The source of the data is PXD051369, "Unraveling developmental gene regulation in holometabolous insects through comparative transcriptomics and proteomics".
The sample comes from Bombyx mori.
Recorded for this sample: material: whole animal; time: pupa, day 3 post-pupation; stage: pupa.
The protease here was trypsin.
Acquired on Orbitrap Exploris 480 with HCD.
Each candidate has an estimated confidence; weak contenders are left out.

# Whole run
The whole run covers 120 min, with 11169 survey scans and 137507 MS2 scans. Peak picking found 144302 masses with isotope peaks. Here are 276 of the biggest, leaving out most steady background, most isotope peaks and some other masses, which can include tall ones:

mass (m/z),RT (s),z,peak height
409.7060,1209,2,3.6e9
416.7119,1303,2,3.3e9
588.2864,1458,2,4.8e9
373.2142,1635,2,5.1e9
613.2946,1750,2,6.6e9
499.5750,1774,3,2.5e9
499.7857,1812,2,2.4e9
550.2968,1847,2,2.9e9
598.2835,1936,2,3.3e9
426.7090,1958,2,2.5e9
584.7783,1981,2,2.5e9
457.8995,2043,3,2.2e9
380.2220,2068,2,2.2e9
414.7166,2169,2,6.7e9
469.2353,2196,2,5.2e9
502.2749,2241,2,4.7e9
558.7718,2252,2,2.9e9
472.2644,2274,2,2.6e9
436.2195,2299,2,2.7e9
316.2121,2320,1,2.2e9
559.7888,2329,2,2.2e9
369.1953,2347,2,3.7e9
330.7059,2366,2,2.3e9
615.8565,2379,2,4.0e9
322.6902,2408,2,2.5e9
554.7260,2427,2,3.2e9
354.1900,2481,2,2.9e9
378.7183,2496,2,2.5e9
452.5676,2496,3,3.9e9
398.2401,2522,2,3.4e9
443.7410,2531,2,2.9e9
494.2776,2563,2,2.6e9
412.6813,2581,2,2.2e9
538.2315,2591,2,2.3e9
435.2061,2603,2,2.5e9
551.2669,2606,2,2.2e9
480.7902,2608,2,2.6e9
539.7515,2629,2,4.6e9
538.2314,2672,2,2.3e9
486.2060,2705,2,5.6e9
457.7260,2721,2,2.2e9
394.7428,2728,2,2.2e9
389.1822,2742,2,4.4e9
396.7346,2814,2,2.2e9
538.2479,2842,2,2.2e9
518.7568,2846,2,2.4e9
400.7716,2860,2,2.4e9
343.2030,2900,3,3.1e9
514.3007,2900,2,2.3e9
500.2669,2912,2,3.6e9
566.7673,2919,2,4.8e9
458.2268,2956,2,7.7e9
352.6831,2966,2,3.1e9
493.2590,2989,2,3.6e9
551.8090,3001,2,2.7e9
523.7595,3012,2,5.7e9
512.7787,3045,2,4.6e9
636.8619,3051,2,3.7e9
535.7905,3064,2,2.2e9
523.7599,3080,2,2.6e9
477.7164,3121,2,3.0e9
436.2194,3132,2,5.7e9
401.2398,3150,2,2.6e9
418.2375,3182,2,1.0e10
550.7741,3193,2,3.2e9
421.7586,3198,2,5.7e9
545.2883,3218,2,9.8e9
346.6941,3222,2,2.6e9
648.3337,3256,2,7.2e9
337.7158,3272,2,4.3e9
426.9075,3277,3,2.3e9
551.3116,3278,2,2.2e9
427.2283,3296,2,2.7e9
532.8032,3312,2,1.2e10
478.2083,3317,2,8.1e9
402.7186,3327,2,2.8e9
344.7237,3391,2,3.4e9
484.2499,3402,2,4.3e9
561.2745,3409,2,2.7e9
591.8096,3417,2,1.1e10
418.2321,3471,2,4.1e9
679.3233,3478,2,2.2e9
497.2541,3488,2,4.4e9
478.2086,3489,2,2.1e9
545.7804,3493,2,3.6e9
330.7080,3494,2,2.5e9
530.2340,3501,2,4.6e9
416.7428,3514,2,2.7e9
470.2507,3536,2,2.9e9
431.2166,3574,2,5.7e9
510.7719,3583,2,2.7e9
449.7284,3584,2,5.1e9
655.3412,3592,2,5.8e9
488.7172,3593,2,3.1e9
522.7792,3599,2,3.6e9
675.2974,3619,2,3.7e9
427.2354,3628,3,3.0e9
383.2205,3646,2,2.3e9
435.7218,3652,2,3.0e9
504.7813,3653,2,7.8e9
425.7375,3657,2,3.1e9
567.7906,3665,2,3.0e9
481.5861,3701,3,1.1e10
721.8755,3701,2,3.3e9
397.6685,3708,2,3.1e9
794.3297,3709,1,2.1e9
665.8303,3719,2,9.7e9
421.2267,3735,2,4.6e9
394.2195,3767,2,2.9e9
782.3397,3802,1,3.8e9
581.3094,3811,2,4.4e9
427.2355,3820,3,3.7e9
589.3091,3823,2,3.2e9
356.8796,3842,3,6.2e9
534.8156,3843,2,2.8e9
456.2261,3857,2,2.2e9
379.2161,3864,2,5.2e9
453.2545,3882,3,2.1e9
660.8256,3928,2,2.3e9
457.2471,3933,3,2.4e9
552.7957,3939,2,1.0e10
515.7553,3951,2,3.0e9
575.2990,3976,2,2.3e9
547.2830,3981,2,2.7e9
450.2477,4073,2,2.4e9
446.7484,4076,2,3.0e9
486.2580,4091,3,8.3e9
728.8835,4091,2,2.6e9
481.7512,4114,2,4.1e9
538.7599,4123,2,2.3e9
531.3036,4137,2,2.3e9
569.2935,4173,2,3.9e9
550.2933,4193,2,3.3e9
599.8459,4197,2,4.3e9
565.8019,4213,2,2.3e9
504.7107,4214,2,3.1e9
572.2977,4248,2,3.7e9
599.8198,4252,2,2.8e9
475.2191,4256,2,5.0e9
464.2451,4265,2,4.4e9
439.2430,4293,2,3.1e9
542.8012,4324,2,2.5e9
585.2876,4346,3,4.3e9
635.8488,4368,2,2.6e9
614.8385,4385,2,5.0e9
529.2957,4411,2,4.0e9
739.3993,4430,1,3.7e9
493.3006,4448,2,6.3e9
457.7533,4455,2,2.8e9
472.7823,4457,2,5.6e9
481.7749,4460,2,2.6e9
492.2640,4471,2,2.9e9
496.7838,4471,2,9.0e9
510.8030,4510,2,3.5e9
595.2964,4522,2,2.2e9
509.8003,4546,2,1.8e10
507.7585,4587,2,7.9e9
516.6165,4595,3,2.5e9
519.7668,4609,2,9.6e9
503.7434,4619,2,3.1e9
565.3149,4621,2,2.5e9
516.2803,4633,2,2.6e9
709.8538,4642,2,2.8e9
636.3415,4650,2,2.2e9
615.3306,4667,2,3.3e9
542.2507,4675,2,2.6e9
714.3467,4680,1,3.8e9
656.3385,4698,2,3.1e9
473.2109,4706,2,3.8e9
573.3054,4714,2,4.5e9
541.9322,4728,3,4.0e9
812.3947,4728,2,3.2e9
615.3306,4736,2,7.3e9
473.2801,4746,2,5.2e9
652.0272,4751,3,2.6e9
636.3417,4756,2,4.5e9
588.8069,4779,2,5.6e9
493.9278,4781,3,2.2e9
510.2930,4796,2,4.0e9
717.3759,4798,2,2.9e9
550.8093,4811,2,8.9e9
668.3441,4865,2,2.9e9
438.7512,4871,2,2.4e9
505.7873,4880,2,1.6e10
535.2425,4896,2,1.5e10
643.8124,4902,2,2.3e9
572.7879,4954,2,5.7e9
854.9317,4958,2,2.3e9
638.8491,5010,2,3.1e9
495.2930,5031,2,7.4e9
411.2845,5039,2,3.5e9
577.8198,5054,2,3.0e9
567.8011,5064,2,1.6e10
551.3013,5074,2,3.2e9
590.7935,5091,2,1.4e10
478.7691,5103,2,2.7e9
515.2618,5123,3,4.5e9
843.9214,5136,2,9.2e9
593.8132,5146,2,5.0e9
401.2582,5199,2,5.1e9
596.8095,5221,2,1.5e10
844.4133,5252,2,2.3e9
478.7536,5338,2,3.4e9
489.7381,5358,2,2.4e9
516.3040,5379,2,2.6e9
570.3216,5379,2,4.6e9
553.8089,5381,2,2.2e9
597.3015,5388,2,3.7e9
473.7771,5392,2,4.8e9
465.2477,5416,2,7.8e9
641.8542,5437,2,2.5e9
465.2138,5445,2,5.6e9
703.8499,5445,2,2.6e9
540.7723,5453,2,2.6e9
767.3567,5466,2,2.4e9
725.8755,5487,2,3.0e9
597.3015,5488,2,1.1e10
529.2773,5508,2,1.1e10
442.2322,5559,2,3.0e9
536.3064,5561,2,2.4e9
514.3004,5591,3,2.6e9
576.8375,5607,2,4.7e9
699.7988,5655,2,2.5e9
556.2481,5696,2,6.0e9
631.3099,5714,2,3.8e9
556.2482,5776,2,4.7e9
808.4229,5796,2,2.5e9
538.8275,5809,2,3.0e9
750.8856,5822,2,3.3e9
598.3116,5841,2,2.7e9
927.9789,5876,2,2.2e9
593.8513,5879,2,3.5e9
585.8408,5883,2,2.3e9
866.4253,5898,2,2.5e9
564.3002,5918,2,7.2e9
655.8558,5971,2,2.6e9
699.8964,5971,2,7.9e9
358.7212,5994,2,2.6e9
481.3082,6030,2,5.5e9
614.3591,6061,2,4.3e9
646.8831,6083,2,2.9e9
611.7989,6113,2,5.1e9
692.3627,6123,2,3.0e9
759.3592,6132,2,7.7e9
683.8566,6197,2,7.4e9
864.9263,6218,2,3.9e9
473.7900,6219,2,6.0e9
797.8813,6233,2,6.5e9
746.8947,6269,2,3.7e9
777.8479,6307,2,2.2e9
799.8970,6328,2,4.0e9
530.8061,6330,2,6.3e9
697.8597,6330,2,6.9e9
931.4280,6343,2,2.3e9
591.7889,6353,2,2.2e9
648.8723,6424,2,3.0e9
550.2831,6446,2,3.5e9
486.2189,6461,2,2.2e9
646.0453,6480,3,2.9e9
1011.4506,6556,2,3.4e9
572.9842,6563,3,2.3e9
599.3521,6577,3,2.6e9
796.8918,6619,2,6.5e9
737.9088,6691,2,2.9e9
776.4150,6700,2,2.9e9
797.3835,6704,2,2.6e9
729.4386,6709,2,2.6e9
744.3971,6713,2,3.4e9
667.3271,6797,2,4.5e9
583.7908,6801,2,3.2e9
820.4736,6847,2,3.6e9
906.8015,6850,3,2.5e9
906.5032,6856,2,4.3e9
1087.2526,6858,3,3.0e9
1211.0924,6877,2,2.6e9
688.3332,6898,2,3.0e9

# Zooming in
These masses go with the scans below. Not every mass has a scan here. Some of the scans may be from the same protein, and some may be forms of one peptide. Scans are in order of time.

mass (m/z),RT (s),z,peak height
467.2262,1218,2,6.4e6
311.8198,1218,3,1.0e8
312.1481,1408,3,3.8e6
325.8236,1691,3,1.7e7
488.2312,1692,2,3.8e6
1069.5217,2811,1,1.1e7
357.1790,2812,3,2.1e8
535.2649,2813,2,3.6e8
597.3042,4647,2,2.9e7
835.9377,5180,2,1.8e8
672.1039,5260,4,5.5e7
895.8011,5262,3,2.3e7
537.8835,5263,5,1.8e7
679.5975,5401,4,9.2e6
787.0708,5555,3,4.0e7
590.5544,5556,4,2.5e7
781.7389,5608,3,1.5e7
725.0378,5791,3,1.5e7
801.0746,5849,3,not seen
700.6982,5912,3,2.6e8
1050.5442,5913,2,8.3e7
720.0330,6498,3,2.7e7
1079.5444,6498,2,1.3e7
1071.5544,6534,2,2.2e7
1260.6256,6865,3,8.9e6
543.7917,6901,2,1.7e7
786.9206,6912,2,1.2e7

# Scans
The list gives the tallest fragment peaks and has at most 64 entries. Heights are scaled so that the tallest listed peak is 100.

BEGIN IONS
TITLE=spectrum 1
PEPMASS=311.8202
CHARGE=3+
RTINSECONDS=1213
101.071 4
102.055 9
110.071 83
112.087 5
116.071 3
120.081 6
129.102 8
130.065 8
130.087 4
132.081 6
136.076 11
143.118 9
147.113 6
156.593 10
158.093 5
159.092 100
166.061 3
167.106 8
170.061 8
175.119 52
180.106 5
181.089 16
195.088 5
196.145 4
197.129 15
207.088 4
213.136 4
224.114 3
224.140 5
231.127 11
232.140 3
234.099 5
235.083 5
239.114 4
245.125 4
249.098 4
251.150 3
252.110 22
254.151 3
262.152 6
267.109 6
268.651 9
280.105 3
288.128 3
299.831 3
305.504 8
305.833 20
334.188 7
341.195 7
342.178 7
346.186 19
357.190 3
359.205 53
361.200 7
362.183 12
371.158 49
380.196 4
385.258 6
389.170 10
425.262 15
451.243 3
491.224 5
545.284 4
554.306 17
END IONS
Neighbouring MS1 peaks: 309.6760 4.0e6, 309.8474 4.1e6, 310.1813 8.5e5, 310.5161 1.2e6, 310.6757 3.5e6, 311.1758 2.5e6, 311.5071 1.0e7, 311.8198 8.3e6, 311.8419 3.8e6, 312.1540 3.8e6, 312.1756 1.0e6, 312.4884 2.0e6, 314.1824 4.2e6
Shortlist:
- HNHWPSR (prob. 0.99)
Protein: Heat shock protein 20.8 (Hsp20.8A, Q9GN07)
Marked peaks: {"H immonium": 110.07, "R-NH3 immonium": 112.09, "y1-NH3": 158.09, "W immonium": 159.09, "y1": 175.12, "y3^2": 180.11, "b3^2": 195.09, "a2": 224.11, "b2-H2O": 234.10, "b2-NH3": 235.08, "y2-NH3": 245.13, "b2": 252.11, "y2": 262.15, "b4^2": 288.13, "y3-H2O": 341.20, "y3-NH3": 342.18, "y3": 359.21, "b3-H2O": 371.16, "b3": 389.17, "y4": 545.28}

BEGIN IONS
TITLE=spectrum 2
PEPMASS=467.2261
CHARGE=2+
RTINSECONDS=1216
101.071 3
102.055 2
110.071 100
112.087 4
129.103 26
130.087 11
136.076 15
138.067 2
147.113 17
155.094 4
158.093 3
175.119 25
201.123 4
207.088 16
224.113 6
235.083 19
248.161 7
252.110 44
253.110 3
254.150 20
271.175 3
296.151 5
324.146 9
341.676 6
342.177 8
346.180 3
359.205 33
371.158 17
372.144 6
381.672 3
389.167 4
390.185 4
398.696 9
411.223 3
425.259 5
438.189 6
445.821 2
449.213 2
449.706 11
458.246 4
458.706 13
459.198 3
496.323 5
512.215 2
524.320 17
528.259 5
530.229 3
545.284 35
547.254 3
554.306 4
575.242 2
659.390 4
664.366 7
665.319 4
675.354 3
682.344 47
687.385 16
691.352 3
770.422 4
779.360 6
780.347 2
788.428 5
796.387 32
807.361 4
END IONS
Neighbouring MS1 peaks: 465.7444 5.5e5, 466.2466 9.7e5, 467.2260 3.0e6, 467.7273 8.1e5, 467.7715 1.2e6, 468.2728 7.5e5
The same neutral mass as scan 1, in a different charge state and at about the same time. Shared peaks include that scan's b2, b3, y1, y3 and y4.
Shortlist:
- HNHWPSR (prob. 0.99)
Protein: Heat shock protein 20.8 (Hsp20.8A, Q9GN07)
Marked peaks: {"H immonium": 110.07, "R-NH3 immonium": 112.09, "y1-NH3": 158.09, "y1": 175.12, "a2": 224.11, "b2-NH3": 235.08, "b2": 252.11, "int(HW-CO)": 296.15, "int(HW)": 324.15, "y5^2": 341.68, "y3-NH3": 342.18, "y3": 359.21, "b3-H2O": 371.16, "b3-NH3": 372.14, "b3": 389.17, "y6-NH3^2": 390.19, "y6^2": 398.70, "int(NHW)": 438.19, "y4-NH3": 528.26, "y4": 545.28, "y5-NH3": 665.32, "y5": 682.34, "y6-NH3": 779.36, "y6": 796.39}

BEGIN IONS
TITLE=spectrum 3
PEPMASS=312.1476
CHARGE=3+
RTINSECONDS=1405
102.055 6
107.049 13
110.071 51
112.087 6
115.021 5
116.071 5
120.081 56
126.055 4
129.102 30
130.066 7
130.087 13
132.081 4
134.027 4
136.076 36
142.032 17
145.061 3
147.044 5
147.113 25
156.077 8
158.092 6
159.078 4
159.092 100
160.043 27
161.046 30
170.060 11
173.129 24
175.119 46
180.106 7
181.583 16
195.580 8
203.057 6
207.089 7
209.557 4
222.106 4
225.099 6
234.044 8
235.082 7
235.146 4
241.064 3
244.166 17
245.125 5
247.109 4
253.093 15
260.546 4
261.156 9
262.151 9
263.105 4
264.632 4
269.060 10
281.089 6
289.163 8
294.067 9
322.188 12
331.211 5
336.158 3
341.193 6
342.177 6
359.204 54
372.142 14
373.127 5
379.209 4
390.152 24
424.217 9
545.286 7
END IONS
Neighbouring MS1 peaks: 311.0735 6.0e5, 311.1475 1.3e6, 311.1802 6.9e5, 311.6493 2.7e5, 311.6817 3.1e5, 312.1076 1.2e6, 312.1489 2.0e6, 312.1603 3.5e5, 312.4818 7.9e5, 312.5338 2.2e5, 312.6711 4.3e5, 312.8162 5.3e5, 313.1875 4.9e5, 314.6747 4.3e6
Against scan 1, the neutral mass is about 0.98 Da heavier. Recurring here: scan 1's y1, y2, y3, y3^2 and y4. Moved by the same mass, divided by the ion's charge: scan 1's b2 to 253.09, b3 to 390.15, b3^2 to 195.58.
Shortlist:
- HN[Deamidated]HWPSR (prob. 0.98)
Protein: Heat shock protein 20.8 (Hsp20.8A, Q9GN07)
Marked peaks: {"H immonium": 110.07, "R-NH3 immonium": 112.09, "y1-NH3": 158.09, "W immonium": 159.09, "y1": 175.12, "y3^2": 180.11, "b3^2": 195.58, "a2": 225.10, "b2-H2O": 235.08, "y2-NH3": 245.13, "b2": 253.09, "y2": 262.15, "y4-NH3^2": 264.63, "y3-H2O": 341.19, "y3-NH3": 342.18, "y3": 359.20, "b3-H2O": 372.14, "b3-NH3": 373.13, "b3": 390.15, "y4": 545.29}

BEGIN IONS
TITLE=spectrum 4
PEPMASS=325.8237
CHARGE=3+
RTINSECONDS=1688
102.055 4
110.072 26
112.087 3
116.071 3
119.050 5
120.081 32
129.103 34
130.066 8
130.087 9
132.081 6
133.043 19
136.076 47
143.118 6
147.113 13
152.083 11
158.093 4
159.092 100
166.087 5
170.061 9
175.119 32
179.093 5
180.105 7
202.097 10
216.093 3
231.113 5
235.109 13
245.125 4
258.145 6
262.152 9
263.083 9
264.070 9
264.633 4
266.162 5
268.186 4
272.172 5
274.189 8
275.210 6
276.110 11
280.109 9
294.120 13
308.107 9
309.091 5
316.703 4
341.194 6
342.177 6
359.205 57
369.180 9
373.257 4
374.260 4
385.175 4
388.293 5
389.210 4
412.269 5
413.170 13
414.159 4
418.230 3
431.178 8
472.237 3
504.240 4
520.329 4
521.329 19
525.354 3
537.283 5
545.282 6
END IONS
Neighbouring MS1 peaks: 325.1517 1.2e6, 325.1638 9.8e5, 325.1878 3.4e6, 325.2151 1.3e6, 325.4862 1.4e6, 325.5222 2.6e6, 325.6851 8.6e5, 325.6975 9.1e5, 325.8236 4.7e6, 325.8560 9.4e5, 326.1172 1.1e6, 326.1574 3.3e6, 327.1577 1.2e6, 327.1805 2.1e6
Against scan 1, the neutral mass is about 42.01 Da heavier. Shared peaks include that scan's y1, y2, y3, y3^2 and y4. Shifted by that mass, divided by the ion's charge: that scan's b2 to 294.12, b3 to 431.18, b3^2 to 216.09.
Shortlist:
- [Acetyl]-HNHWPSR (prob. 0.80)
Protein: Heat shock protein 20.8 (Hsp20.8A, Q9GN07), if the peptide is right
Marked peaks: {"H immonium": 110.07, "R-NH3 immonium": 112.09, "a1": 152.08, "y1-NH3": 158.09, "W immonium": 159.09, "y1": 175.12, "y3^2": 180.11, "b3^2": 216.09, "y2-NH3": 245.13, "y2": 262.15, "y4-NH3^2": 264.63, "b2-H2O": 276.11, "b2": 294.12, "y3-H2O": 341.19, "y3-NH3": 342.18, "y3": 359.21, "b3-H2O": 413.17, "b3": 431.18, "y4": 545.28}

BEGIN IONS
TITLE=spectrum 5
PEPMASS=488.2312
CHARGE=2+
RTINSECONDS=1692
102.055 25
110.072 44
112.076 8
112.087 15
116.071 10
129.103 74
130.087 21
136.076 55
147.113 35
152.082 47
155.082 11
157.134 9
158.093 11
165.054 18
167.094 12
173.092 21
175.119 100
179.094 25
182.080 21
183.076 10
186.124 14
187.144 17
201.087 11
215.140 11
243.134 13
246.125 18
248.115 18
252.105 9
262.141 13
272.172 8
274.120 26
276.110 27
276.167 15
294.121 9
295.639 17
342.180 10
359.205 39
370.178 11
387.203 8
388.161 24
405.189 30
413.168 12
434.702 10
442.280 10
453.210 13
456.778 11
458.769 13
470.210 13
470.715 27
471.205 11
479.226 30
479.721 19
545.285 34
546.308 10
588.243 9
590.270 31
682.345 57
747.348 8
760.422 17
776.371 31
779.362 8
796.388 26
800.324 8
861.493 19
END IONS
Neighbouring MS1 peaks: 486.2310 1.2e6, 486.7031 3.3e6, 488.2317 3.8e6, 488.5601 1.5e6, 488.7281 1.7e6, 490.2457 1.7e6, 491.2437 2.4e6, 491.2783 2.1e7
Compared with scan 1, this peptide measures about 42.01 Da heavier. Shared peaks include scan 1's y1, y3 and y4. Moved by the same mass: that scan's b2 to 294.12.
Shortlist:
- [Acetyl]-HNHWPSR (prob. 0.85)
Protein: Heat shock protein 20.8 (Hsp20.8A, Q9GN07)
Marked peaks: {"H immonium": 110.07, "R-NH3 immonium": 112.09, "a1": 152.08, "y1-NH3": 158.09, "y1": 175.12, "b2-H2O": 276.11, "b2": 294.12, "y3-NH3": 342.18, "y3": 359.21, "b3-H2O": 413.17, "p-H2O^2": 479.23, "p-NH3^2": 479.72, "y4": 545.29, "y5": 682.35, "y6-NH3": 779.36, "y6": 796.39}

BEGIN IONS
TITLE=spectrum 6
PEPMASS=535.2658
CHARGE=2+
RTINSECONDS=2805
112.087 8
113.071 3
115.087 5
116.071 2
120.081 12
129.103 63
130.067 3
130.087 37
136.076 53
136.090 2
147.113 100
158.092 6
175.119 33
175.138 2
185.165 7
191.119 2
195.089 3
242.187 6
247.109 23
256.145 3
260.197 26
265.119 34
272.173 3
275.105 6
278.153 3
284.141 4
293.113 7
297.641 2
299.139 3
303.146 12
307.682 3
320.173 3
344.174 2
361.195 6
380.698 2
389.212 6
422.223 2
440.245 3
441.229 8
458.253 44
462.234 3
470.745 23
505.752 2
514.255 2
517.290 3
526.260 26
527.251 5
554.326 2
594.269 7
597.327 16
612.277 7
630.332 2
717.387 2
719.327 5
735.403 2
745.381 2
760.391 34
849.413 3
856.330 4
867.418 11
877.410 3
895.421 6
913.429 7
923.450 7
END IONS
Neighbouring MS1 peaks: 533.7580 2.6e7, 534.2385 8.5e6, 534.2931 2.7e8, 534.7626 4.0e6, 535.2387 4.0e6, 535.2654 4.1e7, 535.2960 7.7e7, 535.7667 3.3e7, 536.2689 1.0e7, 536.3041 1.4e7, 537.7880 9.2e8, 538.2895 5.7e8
Shortlist:
- EYYRPWR (prob. 0.99)
Protein: a variant or close relative of Heat shock protein 20.8 (Hsp20.8A, Q9GN07)
Marked peaks: {"R-NH3 immonium": 112.09, "Y immonium": 136.08, "y1-NH3": 158.09, "y1": 175.12, "int(PW-CO)": 256.15, "a2": 265.12, "b2-H2O": 275.11, "int(PW)": 284.14, "b2": 293.11, "b4-H2O^2": 297.64, "y4^2": 307.68, "int(YR)": 320.17, "y2-NH3": 344.17, "y2": 361.20, "y5-NH3^2": 380.70, "y5^2": 389.21, "y3-H2O": 440.25, "y3-NH3": 441.23, "y3": 458.25, "y6-NH3^2": 462.23, "y6^2": 470.75, "p-H2O^2": 526.26, "b4-H2O": 594.27, "y4-NH3": 597.33, "b4": 612.28, "y5-NH3": 760.39, "a6": 867.42, "b6-H2O": 877.41, "b6": 895.42, "y6-NH3": 923.45}

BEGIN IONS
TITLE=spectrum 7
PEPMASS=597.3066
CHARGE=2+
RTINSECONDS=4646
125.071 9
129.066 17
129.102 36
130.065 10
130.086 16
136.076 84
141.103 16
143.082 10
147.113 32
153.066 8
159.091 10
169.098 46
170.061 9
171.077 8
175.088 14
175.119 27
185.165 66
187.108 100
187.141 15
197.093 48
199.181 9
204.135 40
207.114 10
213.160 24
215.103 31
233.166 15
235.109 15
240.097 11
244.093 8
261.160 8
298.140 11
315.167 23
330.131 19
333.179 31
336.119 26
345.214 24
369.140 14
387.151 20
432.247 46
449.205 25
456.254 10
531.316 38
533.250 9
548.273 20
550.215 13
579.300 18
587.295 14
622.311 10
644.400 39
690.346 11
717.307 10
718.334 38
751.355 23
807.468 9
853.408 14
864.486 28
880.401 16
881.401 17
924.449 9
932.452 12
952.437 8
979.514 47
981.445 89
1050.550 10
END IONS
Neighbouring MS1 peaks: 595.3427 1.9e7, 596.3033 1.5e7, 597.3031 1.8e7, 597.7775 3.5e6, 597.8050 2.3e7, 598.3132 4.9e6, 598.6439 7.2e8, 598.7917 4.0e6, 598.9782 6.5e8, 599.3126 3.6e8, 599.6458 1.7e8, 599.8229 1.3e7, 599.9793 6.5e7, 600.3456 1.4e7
Shortlist:
- [Acetyl]-TADGYIVVEGK (prob. 0.90)
Protein: Heat shock protein 20.8 (Hsp20.8A, Q9GN07)
Marked peaks: {"y1-H2O": 129.10, "y1-NH3": 130.09, "Y immonium": 136.08, "y1": 147.11, "int(IV-CO)": 185.17, "a2": 187.11, "b2-H2O": 197.09, "y2": 204.14, "int(IV)": 213.16, "b2": 215.10, "int(ADG)": 244.09, "y3-H2O": 315.17, "b3": 330.13, "y3": 333.18, "int(DGY)": 336.12, "b4-H2O": 369.14, "b4": 387.15, "y4": 432.25, "int(DGYI)": 449.21, "y5": 531.32, "b5": 550.22, "y6": 644.40, "y7": 807.47, "y8": 864.49, "y9": 979.51, "y10": 1050.55}

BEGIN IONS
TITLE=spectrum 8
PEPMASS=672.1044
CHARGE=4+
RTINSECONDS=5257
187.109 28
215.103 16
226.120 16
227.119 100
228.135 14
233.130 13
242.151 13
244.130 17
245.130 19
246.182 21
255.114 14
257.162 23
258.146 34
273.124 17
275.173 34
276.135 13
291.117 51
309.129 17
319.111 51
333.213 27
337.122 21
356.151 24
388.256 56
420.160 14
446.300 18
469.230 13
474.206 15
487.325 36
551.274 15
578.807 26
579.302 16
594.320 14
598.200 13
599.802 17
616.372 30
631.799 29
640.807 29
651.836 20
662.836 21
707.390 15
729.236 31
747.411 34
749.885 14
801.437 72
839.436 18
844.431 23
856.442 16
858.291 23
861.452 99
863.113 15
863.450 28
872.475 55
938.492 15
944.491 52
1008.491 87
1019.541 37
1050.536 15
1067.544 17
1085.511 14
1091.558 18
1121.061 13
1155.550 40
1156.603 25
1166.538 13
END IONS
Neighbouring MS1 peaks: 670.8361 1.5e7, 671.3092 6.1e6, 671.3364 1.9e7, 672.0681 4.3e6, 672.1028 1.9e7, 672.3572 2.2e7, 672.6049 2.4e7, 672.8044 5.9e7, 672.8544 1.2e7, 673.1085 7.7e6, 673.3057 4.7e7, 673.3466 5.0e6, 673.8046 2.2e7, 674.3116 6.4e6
Shortlist:
- VDKDKFQVNLDVQHFAPEEISVK (prob. 0.99)
Protein: a variant or close relative of Heat shock protein 20.8 (Hsp20.8A, Q9GN07)
Marked peaks: {"a2": 187.11, "b2": 215.10, "b6^3": 245.13, "y2": 246.18, "y3": 333.21, "y4": 446.30, "int(PEEI)": 469.23, "y10^2": 578.81, "b10^2": 594.32, "b11^2": 651.84, "y13^2": 749.89, "y7": 801.44, "b7-NH3": 844.43, "b7": 861.45, "y15^2": 863.45, "y8": 872.48, "y9": 1019.54, "y18^2": 1050.54, "y10": 1156.60}

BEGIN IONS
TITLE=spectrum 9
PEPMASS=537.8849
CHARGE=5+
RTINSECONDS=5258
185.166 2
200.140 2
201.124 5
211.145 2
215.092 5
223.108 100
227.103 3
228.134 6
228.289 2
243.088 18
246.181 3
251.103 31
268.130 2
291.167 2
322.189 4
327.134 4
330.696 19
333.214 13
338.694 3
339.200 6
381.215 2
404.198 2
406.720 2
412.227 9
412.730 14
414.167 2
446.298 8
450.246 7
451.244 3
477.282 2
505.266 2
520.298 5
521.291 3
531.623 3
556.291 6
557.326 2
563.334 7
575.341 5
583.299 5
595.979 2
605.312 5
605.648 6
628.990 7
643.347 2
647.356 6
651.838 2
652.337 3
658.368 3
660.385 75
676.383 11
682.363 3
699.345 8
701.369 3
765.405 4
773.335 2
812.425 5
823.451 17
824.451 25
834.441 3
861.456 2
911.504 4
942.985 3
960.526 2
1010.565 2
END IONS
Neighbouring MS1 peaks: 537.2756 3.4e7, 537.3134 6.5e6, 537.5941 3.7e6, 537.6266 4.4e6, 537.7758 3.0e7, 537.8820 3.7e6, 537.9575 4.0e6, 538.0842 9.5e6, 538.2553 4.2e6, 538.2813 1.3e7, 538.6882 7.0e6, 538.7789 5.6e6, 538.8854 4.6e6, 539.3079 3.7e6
The same neutral mass as scan 8, at another charge and at about the same time. The peaks in common include that scan's b11^2, y2, y3 and y4.
Shortlist:
- VDKDKFQVNLDVQHFAPEEISVK (prob. 0.99)
Protein: a variant or close relative of Heat shock protein 20.8 (Hsp20.8A, Q9GN07)
Marked peaks: {"y2": 246.18, "y3": 333.21, "y4": 446.30, "b14^3": 556.29, "y5-H2O": 557.33, "y5": 575.34, "b15^3": 605.31, "b15^3 13C": 605.65, "b16^3": 628.99, "b11^2": 651.84, "b11^2 13C": 652.34, "b12^2": 701.37, "b13^2": 765.41, "b16^2": 942.99}

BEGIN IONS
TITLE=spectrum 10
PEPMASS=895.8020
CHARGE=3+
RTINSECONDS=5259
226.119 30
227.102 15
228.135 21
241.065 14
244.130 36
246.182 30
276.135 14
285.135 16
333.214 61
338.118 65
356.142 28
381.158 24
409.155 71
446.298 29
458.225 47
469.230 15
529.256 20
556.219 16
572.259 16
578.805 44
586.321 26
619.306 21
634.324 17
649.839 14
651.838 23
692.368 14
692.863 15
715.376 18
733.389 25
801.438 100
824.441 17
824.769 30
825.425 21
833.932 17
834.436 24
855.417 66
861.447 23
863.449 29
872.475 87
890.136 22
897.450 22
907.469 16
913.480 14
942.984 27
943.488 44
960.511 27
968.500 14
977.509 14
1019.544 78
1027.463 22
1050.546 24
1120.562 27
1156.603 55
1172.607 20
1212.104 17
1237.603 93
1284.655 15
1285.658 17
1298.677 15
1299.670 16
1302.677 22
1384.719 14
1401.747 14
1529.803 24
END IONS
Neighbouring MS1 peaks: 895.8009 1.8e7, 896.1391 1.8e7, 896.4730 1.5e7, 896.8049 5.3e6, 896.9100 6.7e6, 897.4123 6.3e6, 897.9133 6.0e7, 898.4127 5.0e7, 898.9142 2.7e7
Same neutral mass as scan 9, in a different charge state and at about the same time. The peaks in common include that scan's b11^2, b16^2, y2, y3 and y4.
Shortlist:
- VDKDKFQVNLDVQHFAPEEISVK (prob. 0.99)
Protein: a variant or close relative of Heat shock protein 20.8 (Hsp20.8A, Q9GN07)
Marked peaks: {"int(PE)": 227.10, "int(QV)": 228.14, "int(DK)": 244.13, "y2": 246.18, "int(FQ)": 276.14, "int(HF)": 285.14, "y3": 333.21, "y4": 446.30, "b4": 458.23, "int(PEEI)": 469.23, "y10^2": 578.81, "b5": 586.32, "y11-NH3^2": 634.32, "b11^2": 651.84, "y12^2": 692.37, "b12-NH3^2": 692.86, "b6-H2O": 715.38, "b6": 733.39, "y7": 801.44, "y21^3": 824.44, "y21^3 13C": 824.77, "b14-NH3^2": 825.43, "b14^2": 833.93, "b14^2 13C": 834.44, "b7": 861.45, "y15^2": 863.45, "y8": 872.48, "p-NH3^3": 890.14, "b15^2": 907.47, "b16^2": 942.98, "b8-NH3": 943.49, "b8": 960.51, "y17-NH3^2": 968.50, "y9": 1019.54, "y18^2": 1050.55, "b19^2": 1120.56, "y10": 1156.60, "b21-NH3^2": 1212.10, "y11": 1284.66, "y11 13C": 1285.66, "b11": 1302.68, "b12-NH3": 1384.72, "b12": 1401.75, "b13": 1529.80}

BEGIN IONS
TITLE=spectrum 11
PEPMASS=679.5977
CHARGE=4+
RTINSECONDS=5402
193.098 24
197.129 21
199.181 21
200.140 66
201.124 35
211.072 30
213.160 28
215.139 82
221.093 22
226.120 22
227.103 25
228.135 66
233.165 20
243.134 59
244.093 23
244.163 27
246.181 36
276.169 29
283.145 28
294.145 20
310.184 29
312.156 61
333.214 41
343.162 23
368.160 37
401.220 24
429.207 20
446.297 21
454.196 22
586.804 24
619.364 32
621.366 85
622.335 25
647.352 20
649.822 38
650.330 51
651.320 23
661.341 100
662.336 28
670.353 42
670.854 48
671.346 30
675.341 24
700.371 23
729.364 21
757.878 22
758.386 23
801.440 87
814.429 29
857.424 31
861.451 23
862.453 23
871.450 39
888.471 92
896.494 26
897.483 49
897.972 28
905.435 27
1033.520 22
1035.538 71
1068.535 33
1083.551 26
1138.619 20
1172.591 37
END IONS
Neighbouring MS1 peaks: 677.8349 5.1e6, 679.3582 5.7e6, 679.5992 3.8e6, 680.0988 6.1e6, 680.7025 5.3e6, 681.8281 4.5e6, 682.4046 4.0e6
Shortlist:
- [Acetyl]-ADKDKFQVNLDVQHFSPEEISVK (prob. 0.60)
Protein: Heat shock protein 20.8 (Hsp20.8A, Q9GN07), if the peptide is right
Marked peaks: {"b2-H2O": 211.07, "y4-NH3^2": 215.14, "y2": 246.18, "y3": 333.21, "int(NLD)": 343.16, "y7^2": 401.22, "b7-H2O^2": 429.21, "y4": 446.30, "b4-H2O": 454.20, "y10^2": 586.80, "b11-H2O^2": 649.82, "b11-H2O^2 13C": 650.33, "b17^3": 671.35, "p-NH3^4": 675.34, "y12^2": 700.37, "b6-H2O": 729.36, "y13^2": 757.88, "y13^2 13C": 758.39, "y7": 801.44, "y14^2": 814.43, "b7-H2O": 857.42, "y15-H2O^2": 862.45, "y15^2": 871.45, "y8": 888.47, "b15-H2O^2": 905.44, "y9": 1035.54, "y10": 1172.59}

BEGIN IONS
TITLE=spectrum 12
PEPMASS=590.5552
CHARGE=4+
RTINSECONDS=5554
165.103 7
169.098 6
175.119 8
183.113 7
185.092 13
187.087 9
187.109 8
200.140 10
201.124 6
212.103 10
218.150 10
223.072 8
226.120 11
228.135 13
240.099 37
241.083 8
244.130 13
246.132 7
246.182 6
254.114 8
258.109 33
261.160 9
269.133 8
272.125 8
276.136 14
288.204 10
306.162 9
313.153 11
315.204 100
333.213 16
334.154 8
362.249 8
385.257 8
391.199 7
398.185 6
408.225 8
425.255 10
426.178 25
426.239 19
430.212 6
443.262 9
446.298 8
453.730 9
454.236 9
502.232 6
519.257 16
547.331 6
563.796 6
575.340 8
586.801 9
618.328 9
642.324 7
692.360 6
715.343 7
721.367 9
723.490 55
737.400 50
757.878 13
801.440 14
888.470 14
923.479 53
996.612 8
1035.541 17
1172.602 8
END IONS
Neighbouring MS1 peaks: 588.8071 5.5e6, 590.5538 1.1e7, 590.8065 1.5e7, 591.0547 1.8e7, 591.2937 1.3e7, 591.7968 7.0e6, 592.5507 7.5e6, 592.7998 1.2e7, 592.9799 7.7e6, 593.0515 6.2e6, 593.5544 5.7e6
Shortlist:
- DKFQVNLDVQHFSPEEISVK (prob. 0.99)
Protein: Heat shock protein 20.8 (Hsp20.8A, Q9GN07)
Marked peaks: {"b2-H2O": 226.12, "b2": 244.13, "y2": 246.18, "y3-H2O": 315.20, "y3": 333.21, "b3": 391.20, "y4": 446.30, "b4-NH3": 502.23, "b4": 519.26, "y5": 575.34, "y10^2": 586.80, "b5": 618.33, "y11-NH3^2": 642.32, "b6-NH3": 715.34, "y13^2": 757.88, "y7": 801.44, "y8": 888.47, "y9": 1035.54, "y10": 1172.60}

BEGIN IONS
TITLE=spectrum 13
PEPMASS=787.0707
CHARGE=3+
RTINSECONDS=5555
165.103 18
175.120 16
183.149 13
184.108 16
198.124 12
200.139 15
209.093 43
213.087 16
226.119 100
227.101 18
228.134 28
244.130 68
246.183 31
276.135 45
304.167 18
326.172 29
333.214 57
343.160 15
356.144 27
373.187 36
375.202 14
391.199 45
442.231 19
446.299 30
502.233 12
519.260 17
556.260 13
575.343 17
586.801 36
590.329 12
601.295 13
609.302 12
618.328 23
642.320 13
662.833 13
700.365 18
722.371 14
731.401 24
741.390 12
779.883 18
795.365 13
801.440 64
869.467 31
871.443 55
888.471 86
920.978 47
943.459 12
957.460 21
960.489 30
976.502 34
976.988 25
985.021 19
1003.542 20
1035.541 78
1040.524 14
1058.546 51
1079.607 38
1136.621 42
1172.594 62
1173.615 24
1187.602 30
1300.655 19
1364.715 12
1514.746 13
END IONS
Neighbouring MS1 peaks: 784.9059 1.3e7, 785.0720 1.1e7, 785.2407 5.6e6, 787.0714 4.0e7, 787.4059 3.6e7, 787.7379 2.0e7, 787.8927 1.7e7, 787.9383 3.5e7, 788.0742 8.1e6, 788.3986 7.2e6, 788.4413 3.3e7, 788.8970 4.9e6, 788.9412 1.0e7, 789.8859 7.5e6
The same neutral mass as scan 12, in a different charge state and at about the same time. The peaks in common include that scan's y3, y4, y5, y7, y8, y9, y10 and y10^2.
Shortlist:
- DKFQVNLDVQHFSPEEISVK (prob. 0.99)
Protein: Heat shock protein 20.8 (Hsp20.8A, Q9GN07)
Marked peaks: {"int(QV-CO)": 200.14, "b2-H2O": 226.12, "b2-NH3": 227.10, "int(QV)": 228.13, "b2": 244.13, "y2": 246.18, "int(FQ)": 276.14, "y3": 333.21, "int(NLD)": 343.16, "int(PEE)": 356.14, "b3-H2O": 373.19, "int(FQV)": 375.20, "b3": 391.20, "int(VNLD)": 442.23, "y4": 446.30, "b4-NH3": 502.23, "b4": 519.26, "int(PEEIS)": 556.26, "y5": 575.34, "y10^2": 586.80, "a5": 590.33, "b5-NH3": 601.30, "b5": 618.33, "y11-NH3^2": 642.32, "b11^2": 662.83, "y12^2": 700.37, "b13^2": 779.88, "y7": 801.44, "y15^2": 871.44, "y8": 888.47, "y16^2": 920.98, "b8-NH3": 943.46, "b16^2": 957.46, "b8": 960.49, "y17-NH3^2": 976.50, "y17^2": 985.02, "y9": 1035.54, "y18^2": 1058.55, "y10": 1172.59, "b10": 1187.60, "y11": 1300.66, "y13": 1514.75}

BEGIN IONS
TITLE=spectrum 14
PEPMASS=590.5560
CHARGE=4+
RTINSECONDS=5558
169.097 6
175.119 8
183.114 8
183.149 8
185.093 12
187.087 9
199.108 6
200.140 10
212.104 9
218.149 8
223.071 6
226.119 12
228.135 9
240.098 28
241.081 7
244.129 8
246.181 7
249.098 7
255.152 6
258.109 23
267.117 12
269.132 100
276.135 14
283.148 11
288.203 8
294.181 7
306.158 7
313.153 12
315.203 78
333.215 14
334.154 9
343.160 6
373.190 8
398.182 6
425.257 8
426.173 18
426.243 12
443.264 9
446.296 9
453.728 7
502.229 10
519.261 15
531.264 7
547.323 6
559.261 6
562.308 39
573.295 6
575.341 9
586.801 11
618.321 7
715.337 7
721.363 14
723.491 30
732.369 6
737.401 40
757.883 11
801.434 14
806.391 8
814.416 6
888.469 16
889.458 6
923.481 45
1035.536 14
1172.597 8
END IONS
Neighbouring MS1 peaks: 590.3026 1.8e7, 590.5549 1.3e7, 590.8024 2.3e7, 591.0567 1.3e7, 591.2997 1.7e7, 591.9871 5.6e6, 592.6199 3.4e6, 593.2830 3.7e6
Same precursor as scan 12 and at about the same time. Recurring here: scan 12's y4, y5, y7, y8, y9, y10, y10^2 and y13^2.
Shortlist:
- DKFQVNLDVQHFSPEEISVK (prob. 0.99)
Protein: Heat shock protein 20.8 (Hsp20.8A, Q9GN07)
Marked peaks: {"b2-H2O": 226.12, "b2": 244.13, "y2": 246.18, "y3-H2O": 315.20, "y3": 333.22, "int(NLD)": 343.16, "b3-H2O": 373.19, "y4": 446.30, "b4-NH3": 502.23, "b4": 519.26, "y5": 575.34, "y10^2": 586.80, "b5": 618.32, "b6-NH3": 715.34, "b6": 732.37, "y13^2": 757.88, "y7": 801.43, "y14^2": 814.42, "y8": 888.47, "y9": 1035.54, "y10": 1172.60}

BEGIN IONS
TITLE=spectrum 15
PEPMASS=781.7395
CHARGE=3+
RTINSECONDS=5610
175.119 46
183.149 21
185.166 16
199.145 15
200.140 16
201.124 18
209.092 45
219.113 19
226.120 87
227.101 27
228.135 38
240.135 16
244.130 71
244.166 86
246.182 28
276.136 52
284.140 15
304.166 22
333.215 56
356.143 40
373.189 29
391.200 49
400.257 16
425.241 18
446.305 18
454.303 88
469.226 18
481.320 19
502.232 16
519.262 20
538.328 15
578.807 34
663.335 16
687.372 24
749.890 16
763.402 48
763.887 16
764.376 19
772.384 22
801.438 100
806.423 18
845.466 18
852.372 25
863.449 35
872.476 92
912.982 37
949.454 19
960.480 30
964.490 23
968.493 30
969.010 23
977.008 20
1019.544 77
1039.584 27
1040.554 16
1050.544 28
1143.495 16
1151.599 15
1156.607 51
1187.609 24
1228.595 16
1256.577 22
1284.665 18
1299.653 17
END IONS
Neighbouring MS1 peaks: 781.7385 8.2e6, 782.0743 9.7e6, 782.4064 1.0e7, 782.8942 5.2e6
Relative to scan 10, this peptide measures about 342.19 Da lighter. Recurring here: that scan's y7, y8, y9, y10, y10^2, y11, y15^2 and y18^2. Moved by the same mass: that scan's b5 to 244.13 (b2 here), b6 to 391.20 (b3 here), b7 to 519.26 (b4 here), b11 to 960.48 (b8 here), b13 to 1187.61 (b10 here).
Shortlist:
- DKFQVNLDVQHFAPEEISVK (prob. 0.99)
Protein: a variant or close relative of Heat shock protein 20.8 (Hsp20.8A, Q9GN07)
Marked peaks: {"int(QV-CO)": 200.14, "int(IS)": 201.12, "int(FA)": 219.11, "b2-H2O": 226.12, "b2-NH3": 227.10, "int(QV)": 228.14, "b2": 244.13, "y2": 246.18, "int(FQ)": 276.14, "y3": 333.22, "b3-H2O": 373.19, "b3": 391.20, "b4-NH3": 502.23, "b4": 519.26, "y10^2": 578.81, "y13^2": 749.89, "y7": 801.44, "y14^2": 806.42, "y15^2": 863.45, "y8": 872.48, "y16^2": 912.98, "b16^2": 949.45, "b8": 960.48, "y17-NH3^2": 968.49, "y17^2": 977.01, "y9": 1019.54, "y18^2": 1050.54, "y10": 1156.61, "b10": 1187.61, "y11": 1284.67}

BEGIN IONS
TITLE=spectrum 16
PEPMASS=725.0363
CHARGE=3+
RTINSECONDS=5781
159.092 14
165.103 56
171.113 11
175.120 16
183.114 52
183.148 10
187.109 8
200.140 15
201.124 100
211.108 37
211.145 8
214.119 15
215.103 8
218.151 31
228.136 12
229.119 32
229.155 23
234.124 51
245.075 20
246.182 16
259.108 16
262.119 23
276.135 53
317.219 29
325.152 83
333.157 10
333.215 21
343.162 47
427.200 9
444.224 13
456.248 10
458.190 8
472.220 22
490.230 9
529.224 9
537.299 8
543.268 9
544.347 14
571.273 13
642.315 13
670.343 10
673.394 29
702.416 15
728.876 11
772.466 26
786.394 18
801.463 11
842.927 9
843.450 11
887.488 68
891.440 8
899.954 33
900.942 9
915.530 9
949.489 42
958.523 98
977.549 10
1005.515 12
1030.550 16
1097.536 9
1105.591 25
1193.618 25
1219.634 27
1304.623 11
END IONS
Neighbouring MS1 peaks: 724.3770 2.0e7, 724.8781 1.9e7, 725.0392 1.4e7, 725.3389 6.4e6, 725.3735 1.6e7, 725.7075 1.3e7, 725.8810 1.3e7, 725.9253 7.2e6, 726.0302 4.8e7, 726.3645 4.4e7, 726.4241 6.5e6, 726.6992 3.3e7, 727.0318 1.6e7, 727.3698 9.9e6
Shortlist:
- FQVNLDVQH[Carbamidomethyl]FSPEEISVK (prob. 0.25)
Protein: Heat shock protein 20.8 (Hsp20.8A, Q9GN07), if the peptide is right
Marked peaks: {"y2-NH3": 229.16, "y2": 246.18, "b2-NH3": 259.11, "b2": 276.14, "y3": 333.22, "b4-NH3": 472.22, "y11-H2O^2": 670.34, "y12^2": 728.88, "y13^2": 786.39, "y14^2": 842.93, "y15-NH3^2": 891.44, "y15^2": 899.95, "y16^2": 949.49}

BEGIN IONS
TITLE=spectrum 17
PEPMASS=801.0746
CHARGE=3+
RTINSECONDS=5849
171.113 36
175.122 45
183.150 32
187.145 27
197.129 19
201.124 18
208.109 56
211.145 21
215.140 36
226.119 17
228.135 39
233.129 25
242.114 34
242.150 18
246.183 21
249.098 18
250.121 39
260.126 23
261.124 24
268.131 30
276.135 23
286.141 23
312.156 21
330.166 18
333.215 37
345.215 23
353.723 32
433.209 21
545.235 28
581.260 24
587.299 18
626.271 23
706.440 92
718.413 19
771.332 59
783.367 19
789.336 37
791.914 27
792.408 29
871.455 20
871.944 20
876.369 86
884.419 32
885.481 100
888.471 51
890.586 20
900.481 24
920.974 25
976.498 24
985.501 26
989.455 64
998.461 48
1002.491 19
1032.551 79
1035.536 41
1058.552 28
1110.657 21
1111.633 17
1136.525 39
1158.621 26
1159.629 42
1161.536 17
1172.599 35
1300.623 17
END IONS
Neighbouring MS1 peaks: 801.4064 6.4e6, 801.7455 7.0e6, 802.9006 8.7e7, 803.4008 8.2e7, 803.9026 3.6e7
Compared with scan 14, the neutral mass is about 42.01 Da heavier. Recurring here: that scan's y2, y3, y8, y9 and y10. Moved by the same mass: scan 14's b2 to 286.14.
Shortlist:
- [Acetyl]-DKFQVNLDVQHFSPEEISVK (prob. 0.70)
- DK[Acetyl]FQVNLDVQHFSPEEISVK (prob. 0.15)
Too few site-determining ions to place the modification firmly.
Protein: Heat shock protein 20.8 (Hsp20.8A, Q9GN07)
Marked peaks under the best match: {"y4-NH3^2": 215.14, "y2": 246.18, "b2-H2O": 268.13, "b2": 286.14, "y3": 333.22, "b3": 433.21, "y15^2": 871.46, "y8": 888.47, "y16^2": 920.97, "y17-NH3^2": 976.50, "b8": 1002.49, "y9": 1035.54, "y18^2": 1058.55, "y10": 1172.60}

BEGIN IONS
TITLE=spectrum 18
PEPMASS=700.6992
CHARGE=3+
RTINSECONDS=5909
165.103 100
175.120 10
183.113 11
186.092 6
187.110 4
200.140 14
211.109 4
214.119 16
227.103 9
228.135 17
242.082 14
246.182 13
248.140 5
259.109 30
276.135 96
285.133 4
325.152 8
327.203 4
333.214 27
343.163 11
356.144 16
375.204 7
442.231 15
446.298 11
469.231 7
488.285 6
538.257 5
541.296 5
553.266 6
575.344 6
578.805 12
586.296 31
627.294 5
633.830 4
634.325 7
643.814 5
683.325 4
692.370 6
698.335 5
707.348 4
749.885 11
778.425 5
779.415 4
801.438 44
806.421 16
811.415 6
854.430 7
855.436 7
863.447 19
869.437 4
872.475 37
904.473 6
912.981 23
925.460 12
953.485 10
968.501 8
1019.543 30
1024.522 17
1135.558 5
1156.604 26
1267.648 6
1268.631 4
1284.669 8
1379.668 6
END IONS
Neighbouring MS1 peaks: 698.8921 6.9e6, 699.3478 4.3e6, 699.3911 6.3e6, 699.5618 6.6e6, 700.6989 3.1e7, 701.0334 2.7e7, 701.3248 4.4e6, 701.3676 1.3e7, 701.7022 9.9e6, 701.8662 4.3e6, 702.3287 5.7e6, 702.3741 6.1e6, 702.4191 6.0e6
Against scan 15, the neutral mass is about 243.12 Da lighter. The peaks in common include scan 15's y9, y10, y10^2, y11, y13^2, y14^2, y15^2 and y16^2. Moved by the same mass: that scan's b4 to 276.14 (b2 here).
Shortlist:
- FQVNLDVQHFAPEEISVK (prob. 0.99)
Protein: a variant or close relative of Heat shock protein 20.8 (Hsp20.8A, Q9GN07)
Marked peaks: {"int(SV)": 187.11, "int(QV-CO)": 200.14, "int(VN)": 214.12, "int(PE)": 227.10, "int(QV)": 228.14, "y2": 246.18, "a2": 248.14, "b2-NH3": 259.11, "b2": 276.14, "int(HF)": 285.13, "int(VNL)": 327.20, "y3": 333.21, "int(NLD)": 343.16, "int(PEE)": 356.14, "b3": 375.20, "int(VNLD)": 442.23, "y4": 446.30, "int(PEEI)": 469.23, "y5": 575.34, "y10^2": 578.81, "y11-H2O^2": 633.83, "y11-NH3^2": 634.33, "y12^2": 692.37, "y13^2": 749.89, "y7": 801.44, "y14^2": 806.42, "y15^2": 863.45, "y8": 872.48, "y16-NH3^2": 904.47, "y16^2": 912.98, "y9": 1019.54, "y10": 1156.60, "y11": 1284.67, "b12-NH3": 1379.67}

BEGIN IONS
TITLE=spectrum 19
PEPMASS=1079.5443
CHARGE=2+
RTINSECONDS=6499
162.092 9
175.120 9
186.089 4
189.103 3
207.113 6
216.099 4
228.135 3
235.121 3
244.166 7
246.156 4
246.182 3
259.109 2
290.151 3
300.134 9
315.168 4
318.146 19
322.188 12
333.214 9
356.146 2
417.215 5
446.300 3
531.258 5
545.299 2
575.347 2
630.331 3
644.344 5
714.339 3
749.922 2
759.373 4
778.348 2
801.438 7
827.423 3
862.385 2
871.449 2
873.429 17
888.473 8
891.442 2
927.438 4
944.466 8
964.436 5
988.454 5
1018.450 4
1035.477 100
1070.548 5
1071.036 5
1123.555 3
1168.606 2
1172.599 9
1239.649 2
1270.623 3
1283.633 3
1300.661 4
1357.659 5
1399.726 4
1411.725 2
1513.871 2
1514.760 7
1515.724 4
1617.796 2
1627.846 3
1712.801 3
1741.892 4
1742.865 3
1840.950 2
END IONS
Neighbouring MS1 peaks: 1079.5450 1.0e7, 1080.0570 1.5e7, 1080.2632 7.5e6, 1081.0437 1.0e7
Compared with scan 13, the neutral mass is about 201.12 Da lighter. Recurring here: scan 13's y4, y5, y7, y8, y10, y11, y13 and y15^2. Shifted by that mass: that scan's b4 to 318.15 (b2 here), b5 to 417.22 (b3 here), b8 to 759.37 (b6 here).
Shortlist:
- [Acetyl]-FQVNLDVQHFSPEEISVK (prob. 0.85)
Protein: Heat shock protein 20.8 (Hsp20.8A, Q9GN07)
Marked peaks: {"a1": 162.09, "y2": 246.18, "a2": 290.15, "b2-H2O": 300.13, "b2": 318.15, "y3": 333.21, "int(PEE)": 356.15, "b3": 417.22, "y4": 446.30, "b4": 531.26, "y5": 575.35, "b5": 644.34, "b6": 759.37, "y7": 801.44, "y15^2": 871.45, "y8": 888.47, "p-H2O^2": 1070.55, "p-NH3^2": 1071.04, "b9": 1123.56, "y10": 1172.60, "b10": 1270.62, "y11-NH3": 1283.63, "y11": 1300.66, "b11": 1357.66, "y12": 1399.73, "y13": 1514.76, "y14": 1627.85, "b14": 1712.80, "y15": 1741.89, "y16": 1840.95}

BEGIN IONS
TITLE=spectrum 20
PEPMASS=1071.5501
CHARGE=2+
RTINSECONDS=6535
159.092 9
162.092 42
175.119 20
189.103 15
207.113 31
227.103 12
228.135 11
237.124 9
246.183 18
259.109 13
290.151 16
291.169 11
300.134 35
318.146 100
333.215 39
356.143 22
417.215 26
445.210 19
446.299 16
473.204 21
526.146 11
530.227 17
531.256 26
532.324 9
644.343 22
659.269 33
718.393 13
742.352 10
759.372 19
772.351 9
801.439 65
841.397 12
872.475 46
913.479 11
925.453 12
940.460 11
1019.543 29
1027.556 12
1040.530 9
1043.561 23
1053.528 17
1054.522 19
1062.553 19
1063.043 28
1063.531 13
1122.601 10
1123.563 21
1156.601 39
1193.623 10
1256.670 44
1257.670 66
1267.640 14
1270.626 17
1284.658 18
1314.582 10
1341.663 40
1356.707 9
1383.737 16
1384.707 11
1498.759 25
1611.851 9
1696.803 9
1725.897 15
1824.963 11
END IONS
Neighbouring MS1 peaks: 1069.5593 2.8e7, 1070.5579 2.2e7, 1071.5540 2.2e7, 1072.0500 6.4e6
Relative to scan 18, the neutral mass is about 42.01 Da heavier. The peaks in common include that scan's y2, y3, y4, y7, y8, y9, y10 and y11. Moved by the same mass: that scan's b2 to 318.15, b3 to 417.22.
Shortlist:
- [Acetyl]-FQVNLDVQHFAPEEISVK (prob. 0.70)
Protein: a variant or close relative of Heat shock protein 20.8 (Hsp20.8A, Q9GN07), if the peptide is right
Marked peaks: {"a1": 162.09, "int(PE)": 227.10, "int(QV)": 228.14, "y2": 246.18, "a2": 290.15, "b2-H2O": 300.13, "b2": 318.15, "y3": 333.22, "b3": 417.22, "int(FAPE)": 445.21, "y4": 446.30, "b4": 531.26, "b5": 644.34, "b6": 759.37, "y7": 801.44, "y8": 872.48, "y9": 1019.54, "p-H2O^2": 1062.55, "p-NH3^2": 1063.04, "b9": 1123.56, "y10": 1156.60, "y11-NH3": 1267.64, "b10": 1270.63, "y11": 1284.66, "b11": 1341.66, "y12": 1383.74, "y13": 1498.76, "y14": 1611.85, "b14": 1696.80, "y15": 1725.90, "y16": 1824.96}

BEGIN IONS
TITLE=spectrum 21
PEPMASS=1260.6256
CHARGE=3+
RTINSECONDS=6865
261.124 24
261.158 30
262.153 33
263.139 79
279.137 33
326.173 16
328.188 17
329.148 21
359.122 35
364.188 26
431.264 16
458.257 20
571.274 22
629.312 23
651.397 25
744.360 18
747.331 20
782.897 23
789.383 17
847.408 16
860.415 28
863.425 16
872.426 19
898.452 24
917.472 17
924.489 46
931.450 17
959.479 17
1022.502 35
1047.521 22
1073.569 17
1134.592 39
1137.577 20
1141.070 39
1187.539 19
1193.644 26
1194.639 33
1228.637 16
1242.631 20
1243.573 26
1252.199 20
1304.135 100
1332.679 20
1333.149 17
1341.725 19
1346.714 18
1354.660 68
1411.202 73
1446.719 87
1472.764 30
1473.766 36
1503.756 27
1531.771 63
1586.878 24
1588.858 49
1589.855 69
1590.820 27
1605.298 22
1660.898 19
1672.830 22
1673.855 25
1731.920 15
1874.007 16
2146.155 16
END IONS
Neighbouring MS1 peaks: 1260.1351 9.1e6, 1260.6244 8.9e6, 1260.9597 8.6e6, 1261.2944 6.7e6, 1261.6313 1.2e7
Shortlist:
- LVDQDFGLALTPNDMLAAVAC[Carbamidomethyl]PVLSEDYFRPWR (prob. 0.90)
Protein: Heat shock protein 20.8 (Hsp20.8A, Q9GN07)
Marked peaks: {"b3": 328.19, "int(DQD)": 359.12, "y3": 458.26, "b5": 571.27, "y12^2": 782.90, "y6": 924.49, "b9": 959.48, "y19^2": 1141.07, "y22^2": 1304.14, "y23^2": 1354.66, "y24^2": 1411.20, "y25^2": 1446.72, "y27^2": 1531.77, "y28^2": 1605.30}

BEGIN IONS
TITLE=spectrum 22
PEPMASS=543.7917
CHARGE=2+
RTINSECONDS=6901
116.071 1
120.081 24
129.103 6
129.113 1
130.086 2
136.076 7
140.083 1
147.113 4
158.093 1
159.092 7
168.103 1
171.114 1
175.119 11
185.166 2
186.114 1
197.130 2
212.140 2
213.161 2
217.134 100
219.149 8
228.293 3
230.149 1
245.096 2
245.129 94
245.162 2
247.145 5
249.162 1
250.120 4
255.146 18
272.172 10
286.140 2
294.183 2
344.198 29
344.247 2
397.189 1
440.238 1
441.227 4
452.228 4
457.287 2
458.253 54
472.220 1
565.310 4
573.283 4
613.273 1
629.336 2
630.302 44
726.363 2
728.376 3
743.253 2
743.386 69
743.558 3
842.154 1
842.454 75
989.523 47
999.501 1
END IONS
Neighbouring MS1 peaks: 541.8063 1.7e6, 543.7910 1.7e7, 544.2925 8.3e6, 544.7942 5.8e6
Shortlist:
- PFVLGDWPR (prob. 0.99)
Protein: Heat shock protein 20.8 (Hsp20.8A, Q9GN07)
Marked peaks: {"F immonium": 120.08, "R immonium": 129.11, "y1-NH3": 158.09, "W immonium": 159.09, "int(LG)": 171.11, "y1": 175.12, "int(VL-CO)": 185.17, "int(VL)": 213.16, "a2": 217.13, "int(FV-CO)": 219.15, "b2": 245.13, "int(FV)": 247.15, "y2-NH3": 255.15, "y2": 272.17, "int(LGD)": 286.14, "b3": 344.20, "y3-NH3": 441.23, "b4": 457.29, "y3": 458.25, "int(LGDW)": 472.22, "y4": 573.28, "y5-NH3": 613.27, "b6": 629.34, "y5": 630.30, "y6-NH3": 726.36, "y6": 743.39, "y7": 842.45, "y8": 989.52}

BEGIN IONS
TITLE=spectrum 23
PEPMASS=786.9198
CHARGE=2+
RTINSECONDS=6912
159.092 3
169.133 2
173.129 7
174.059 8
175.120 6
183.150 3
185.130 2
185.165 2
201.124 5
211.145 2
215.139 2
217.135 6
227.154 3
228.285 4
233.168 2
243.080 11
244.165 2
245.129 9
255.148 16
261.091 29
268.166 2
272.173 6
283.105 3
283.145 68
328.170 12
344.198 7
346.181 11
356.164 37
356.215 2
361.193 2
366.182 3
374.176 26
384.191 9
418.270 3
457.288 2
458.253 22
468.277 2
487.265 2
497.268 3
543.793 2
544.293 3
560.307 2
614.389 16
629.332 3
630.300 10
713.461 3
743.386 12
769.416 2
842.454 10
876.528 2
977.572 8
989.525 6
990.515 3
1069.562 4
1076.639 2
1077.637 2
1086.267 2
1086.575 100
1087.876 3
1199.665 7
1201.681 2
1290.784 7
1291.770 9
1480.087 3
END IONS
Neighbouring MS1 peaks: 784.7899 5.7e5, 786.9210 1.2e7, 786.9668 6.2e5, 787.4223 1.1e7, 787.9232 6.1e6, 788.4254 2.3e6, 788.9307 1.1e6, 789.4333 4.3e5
Relative to scan 22, the neutral mass is about 486.26 Da heavier. The peaks in common include scan 22's y1, y2, y3, y5, y6, y7 and y8.
Shortlist:
- [Acetyl]-MSLLPFVLGDWPR (prob. 0.99)
Protein: Heat shock protein 20.8 (Hsp20.8A, Q9GN07)
Marked peaks: {"W immonium": 159.09, "int(SL-CO)": 173.13, "b1": 174.06, "y1": 175.12, "int(LP-CO)": 183.15, "int(SL)": 201.12, "int(LP)": 211.15, "int(PF-CO)": 217.14, "b2-H2O": 243.08, "int(PF)": 245.13, "y2-NH3": 255.15, "b2": 261.09, "y2": 272.17, "int(PFV)": 344.20, "a3": 346.18, "b3-H2O": 356.16, "b3": 374.18, "y3": 458.25, "b4": 487.27, "y9^2": 543.79, "int(PFVLGD)": 629.33, "y5": 630.30, "y6": 743.39, "y7": 842.45, "y8": 989.53, "y9": 1086.58, "y10": 1199.67}

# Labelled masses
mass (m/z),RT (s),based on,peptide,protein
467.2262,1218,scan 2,HNHWPSR,Hsp20.8A
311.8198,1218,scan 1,HNHWPSR,Hsp20.8A
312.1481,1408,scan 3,HN[Deamidated]HWPSR,Hsp20.8A
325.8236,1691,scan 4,[Acetyl]-HNHWPSR (uncertain),"Hsp20.8A, if the peptide is right"
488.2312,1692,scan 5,[Acetyl]-HNHWPSR,Hsp20.8A
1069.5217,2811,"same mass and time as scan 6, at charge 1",EYYRPWR,a variant or close relative of Hsp20.8A
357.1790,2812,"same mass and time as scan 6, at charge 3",EYYRPWR,a variant or close relative of Hsp20.8A
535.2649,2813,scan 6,EYYRPWR,a variant or close relative of Hsp20.8A
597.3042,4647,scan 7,[Acetyl]-TADGYIVVEGK,Hsp20.8A
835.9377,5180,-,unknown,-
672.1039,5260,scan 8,VDKDKFQVNLDVQHFAPEEISVK,a variant or close relative of Hsp20.8A
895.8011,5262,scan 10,VDKDKFQVNLDVQHFAPEEISVK,a variant or close relative of Hsp20.8A
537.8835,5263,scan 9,VDKDKFQVNLDVQHFAPEEISVK,a variant or close relative of Hsp20.8A
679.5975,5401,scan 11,[Acetyl]-ADKDKFQVNLDVQHFSPEEISVK (uncertain),"Hsp20.8A, if the peptide is right"
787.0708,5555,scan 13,DKFQVNLDVQHFSPEEISVK,Hsp20.8A
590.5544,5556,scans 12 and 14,DKFQVNLDVQHFSPEEISVK,Hsp20.8A
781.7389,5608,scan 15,DKFQVNLDVQHFAPEEISVK,a variant or close relative of Hsp20.8A
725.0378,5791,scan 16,FQVNLDVQH[Carbamidomethyl]FSPEEISVK (only a guess),"Hsp20.8A, if the peptide is right"
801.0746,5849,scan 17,[Acetyl]-DKFQVNLDVQHFSPEEISVK (site uncertain),Hsp20.8A
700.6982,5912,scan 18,FQVNLDVQHFAPEEISVK,a variant or close relative of Hsp20.8A
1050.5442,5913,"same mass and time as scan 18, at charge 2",FQVNLDVQHFAPEEISVK,a variant or close relative of Hsp20.8A
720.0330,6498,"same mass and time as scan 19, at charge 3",[Acetyl]-FQVNLDVQHFSPEEISVK,Hsp20.8A
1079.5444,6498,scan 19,[Acetyl]-FQVNLDVQHFSPEEISVK,Hsp20.8A
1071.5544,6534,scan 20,[Acetyl]-FQVNLDVQHFAPEEISVK (uncertain),"a variant or close relative of Hsp20.8A, if the peptide is right"
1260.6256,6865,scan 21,LVDQDFGLALTPNDMLAAVAC[Carbamidomethyl]PVLSEDYFRPWR,Hsp20.8A
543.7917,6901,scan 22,PFVLGDWPR,Hsp20.8A
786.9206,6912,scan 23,[Acetyl]-MSLLPFVLGDWPR,Hsp20.8A

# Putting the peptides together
- Scans 1, 2, 3, 5, 6, 7, 8, 9, 10, 12, 13, 14, 15, 17, 18, 19, 21, 22 and 23: 11 peptides of Heat shock protein 20.8 (Hsp20.8A, Q9GN07) or of its close relatives. Scans 4, 11, 16 and 20 may belong here too.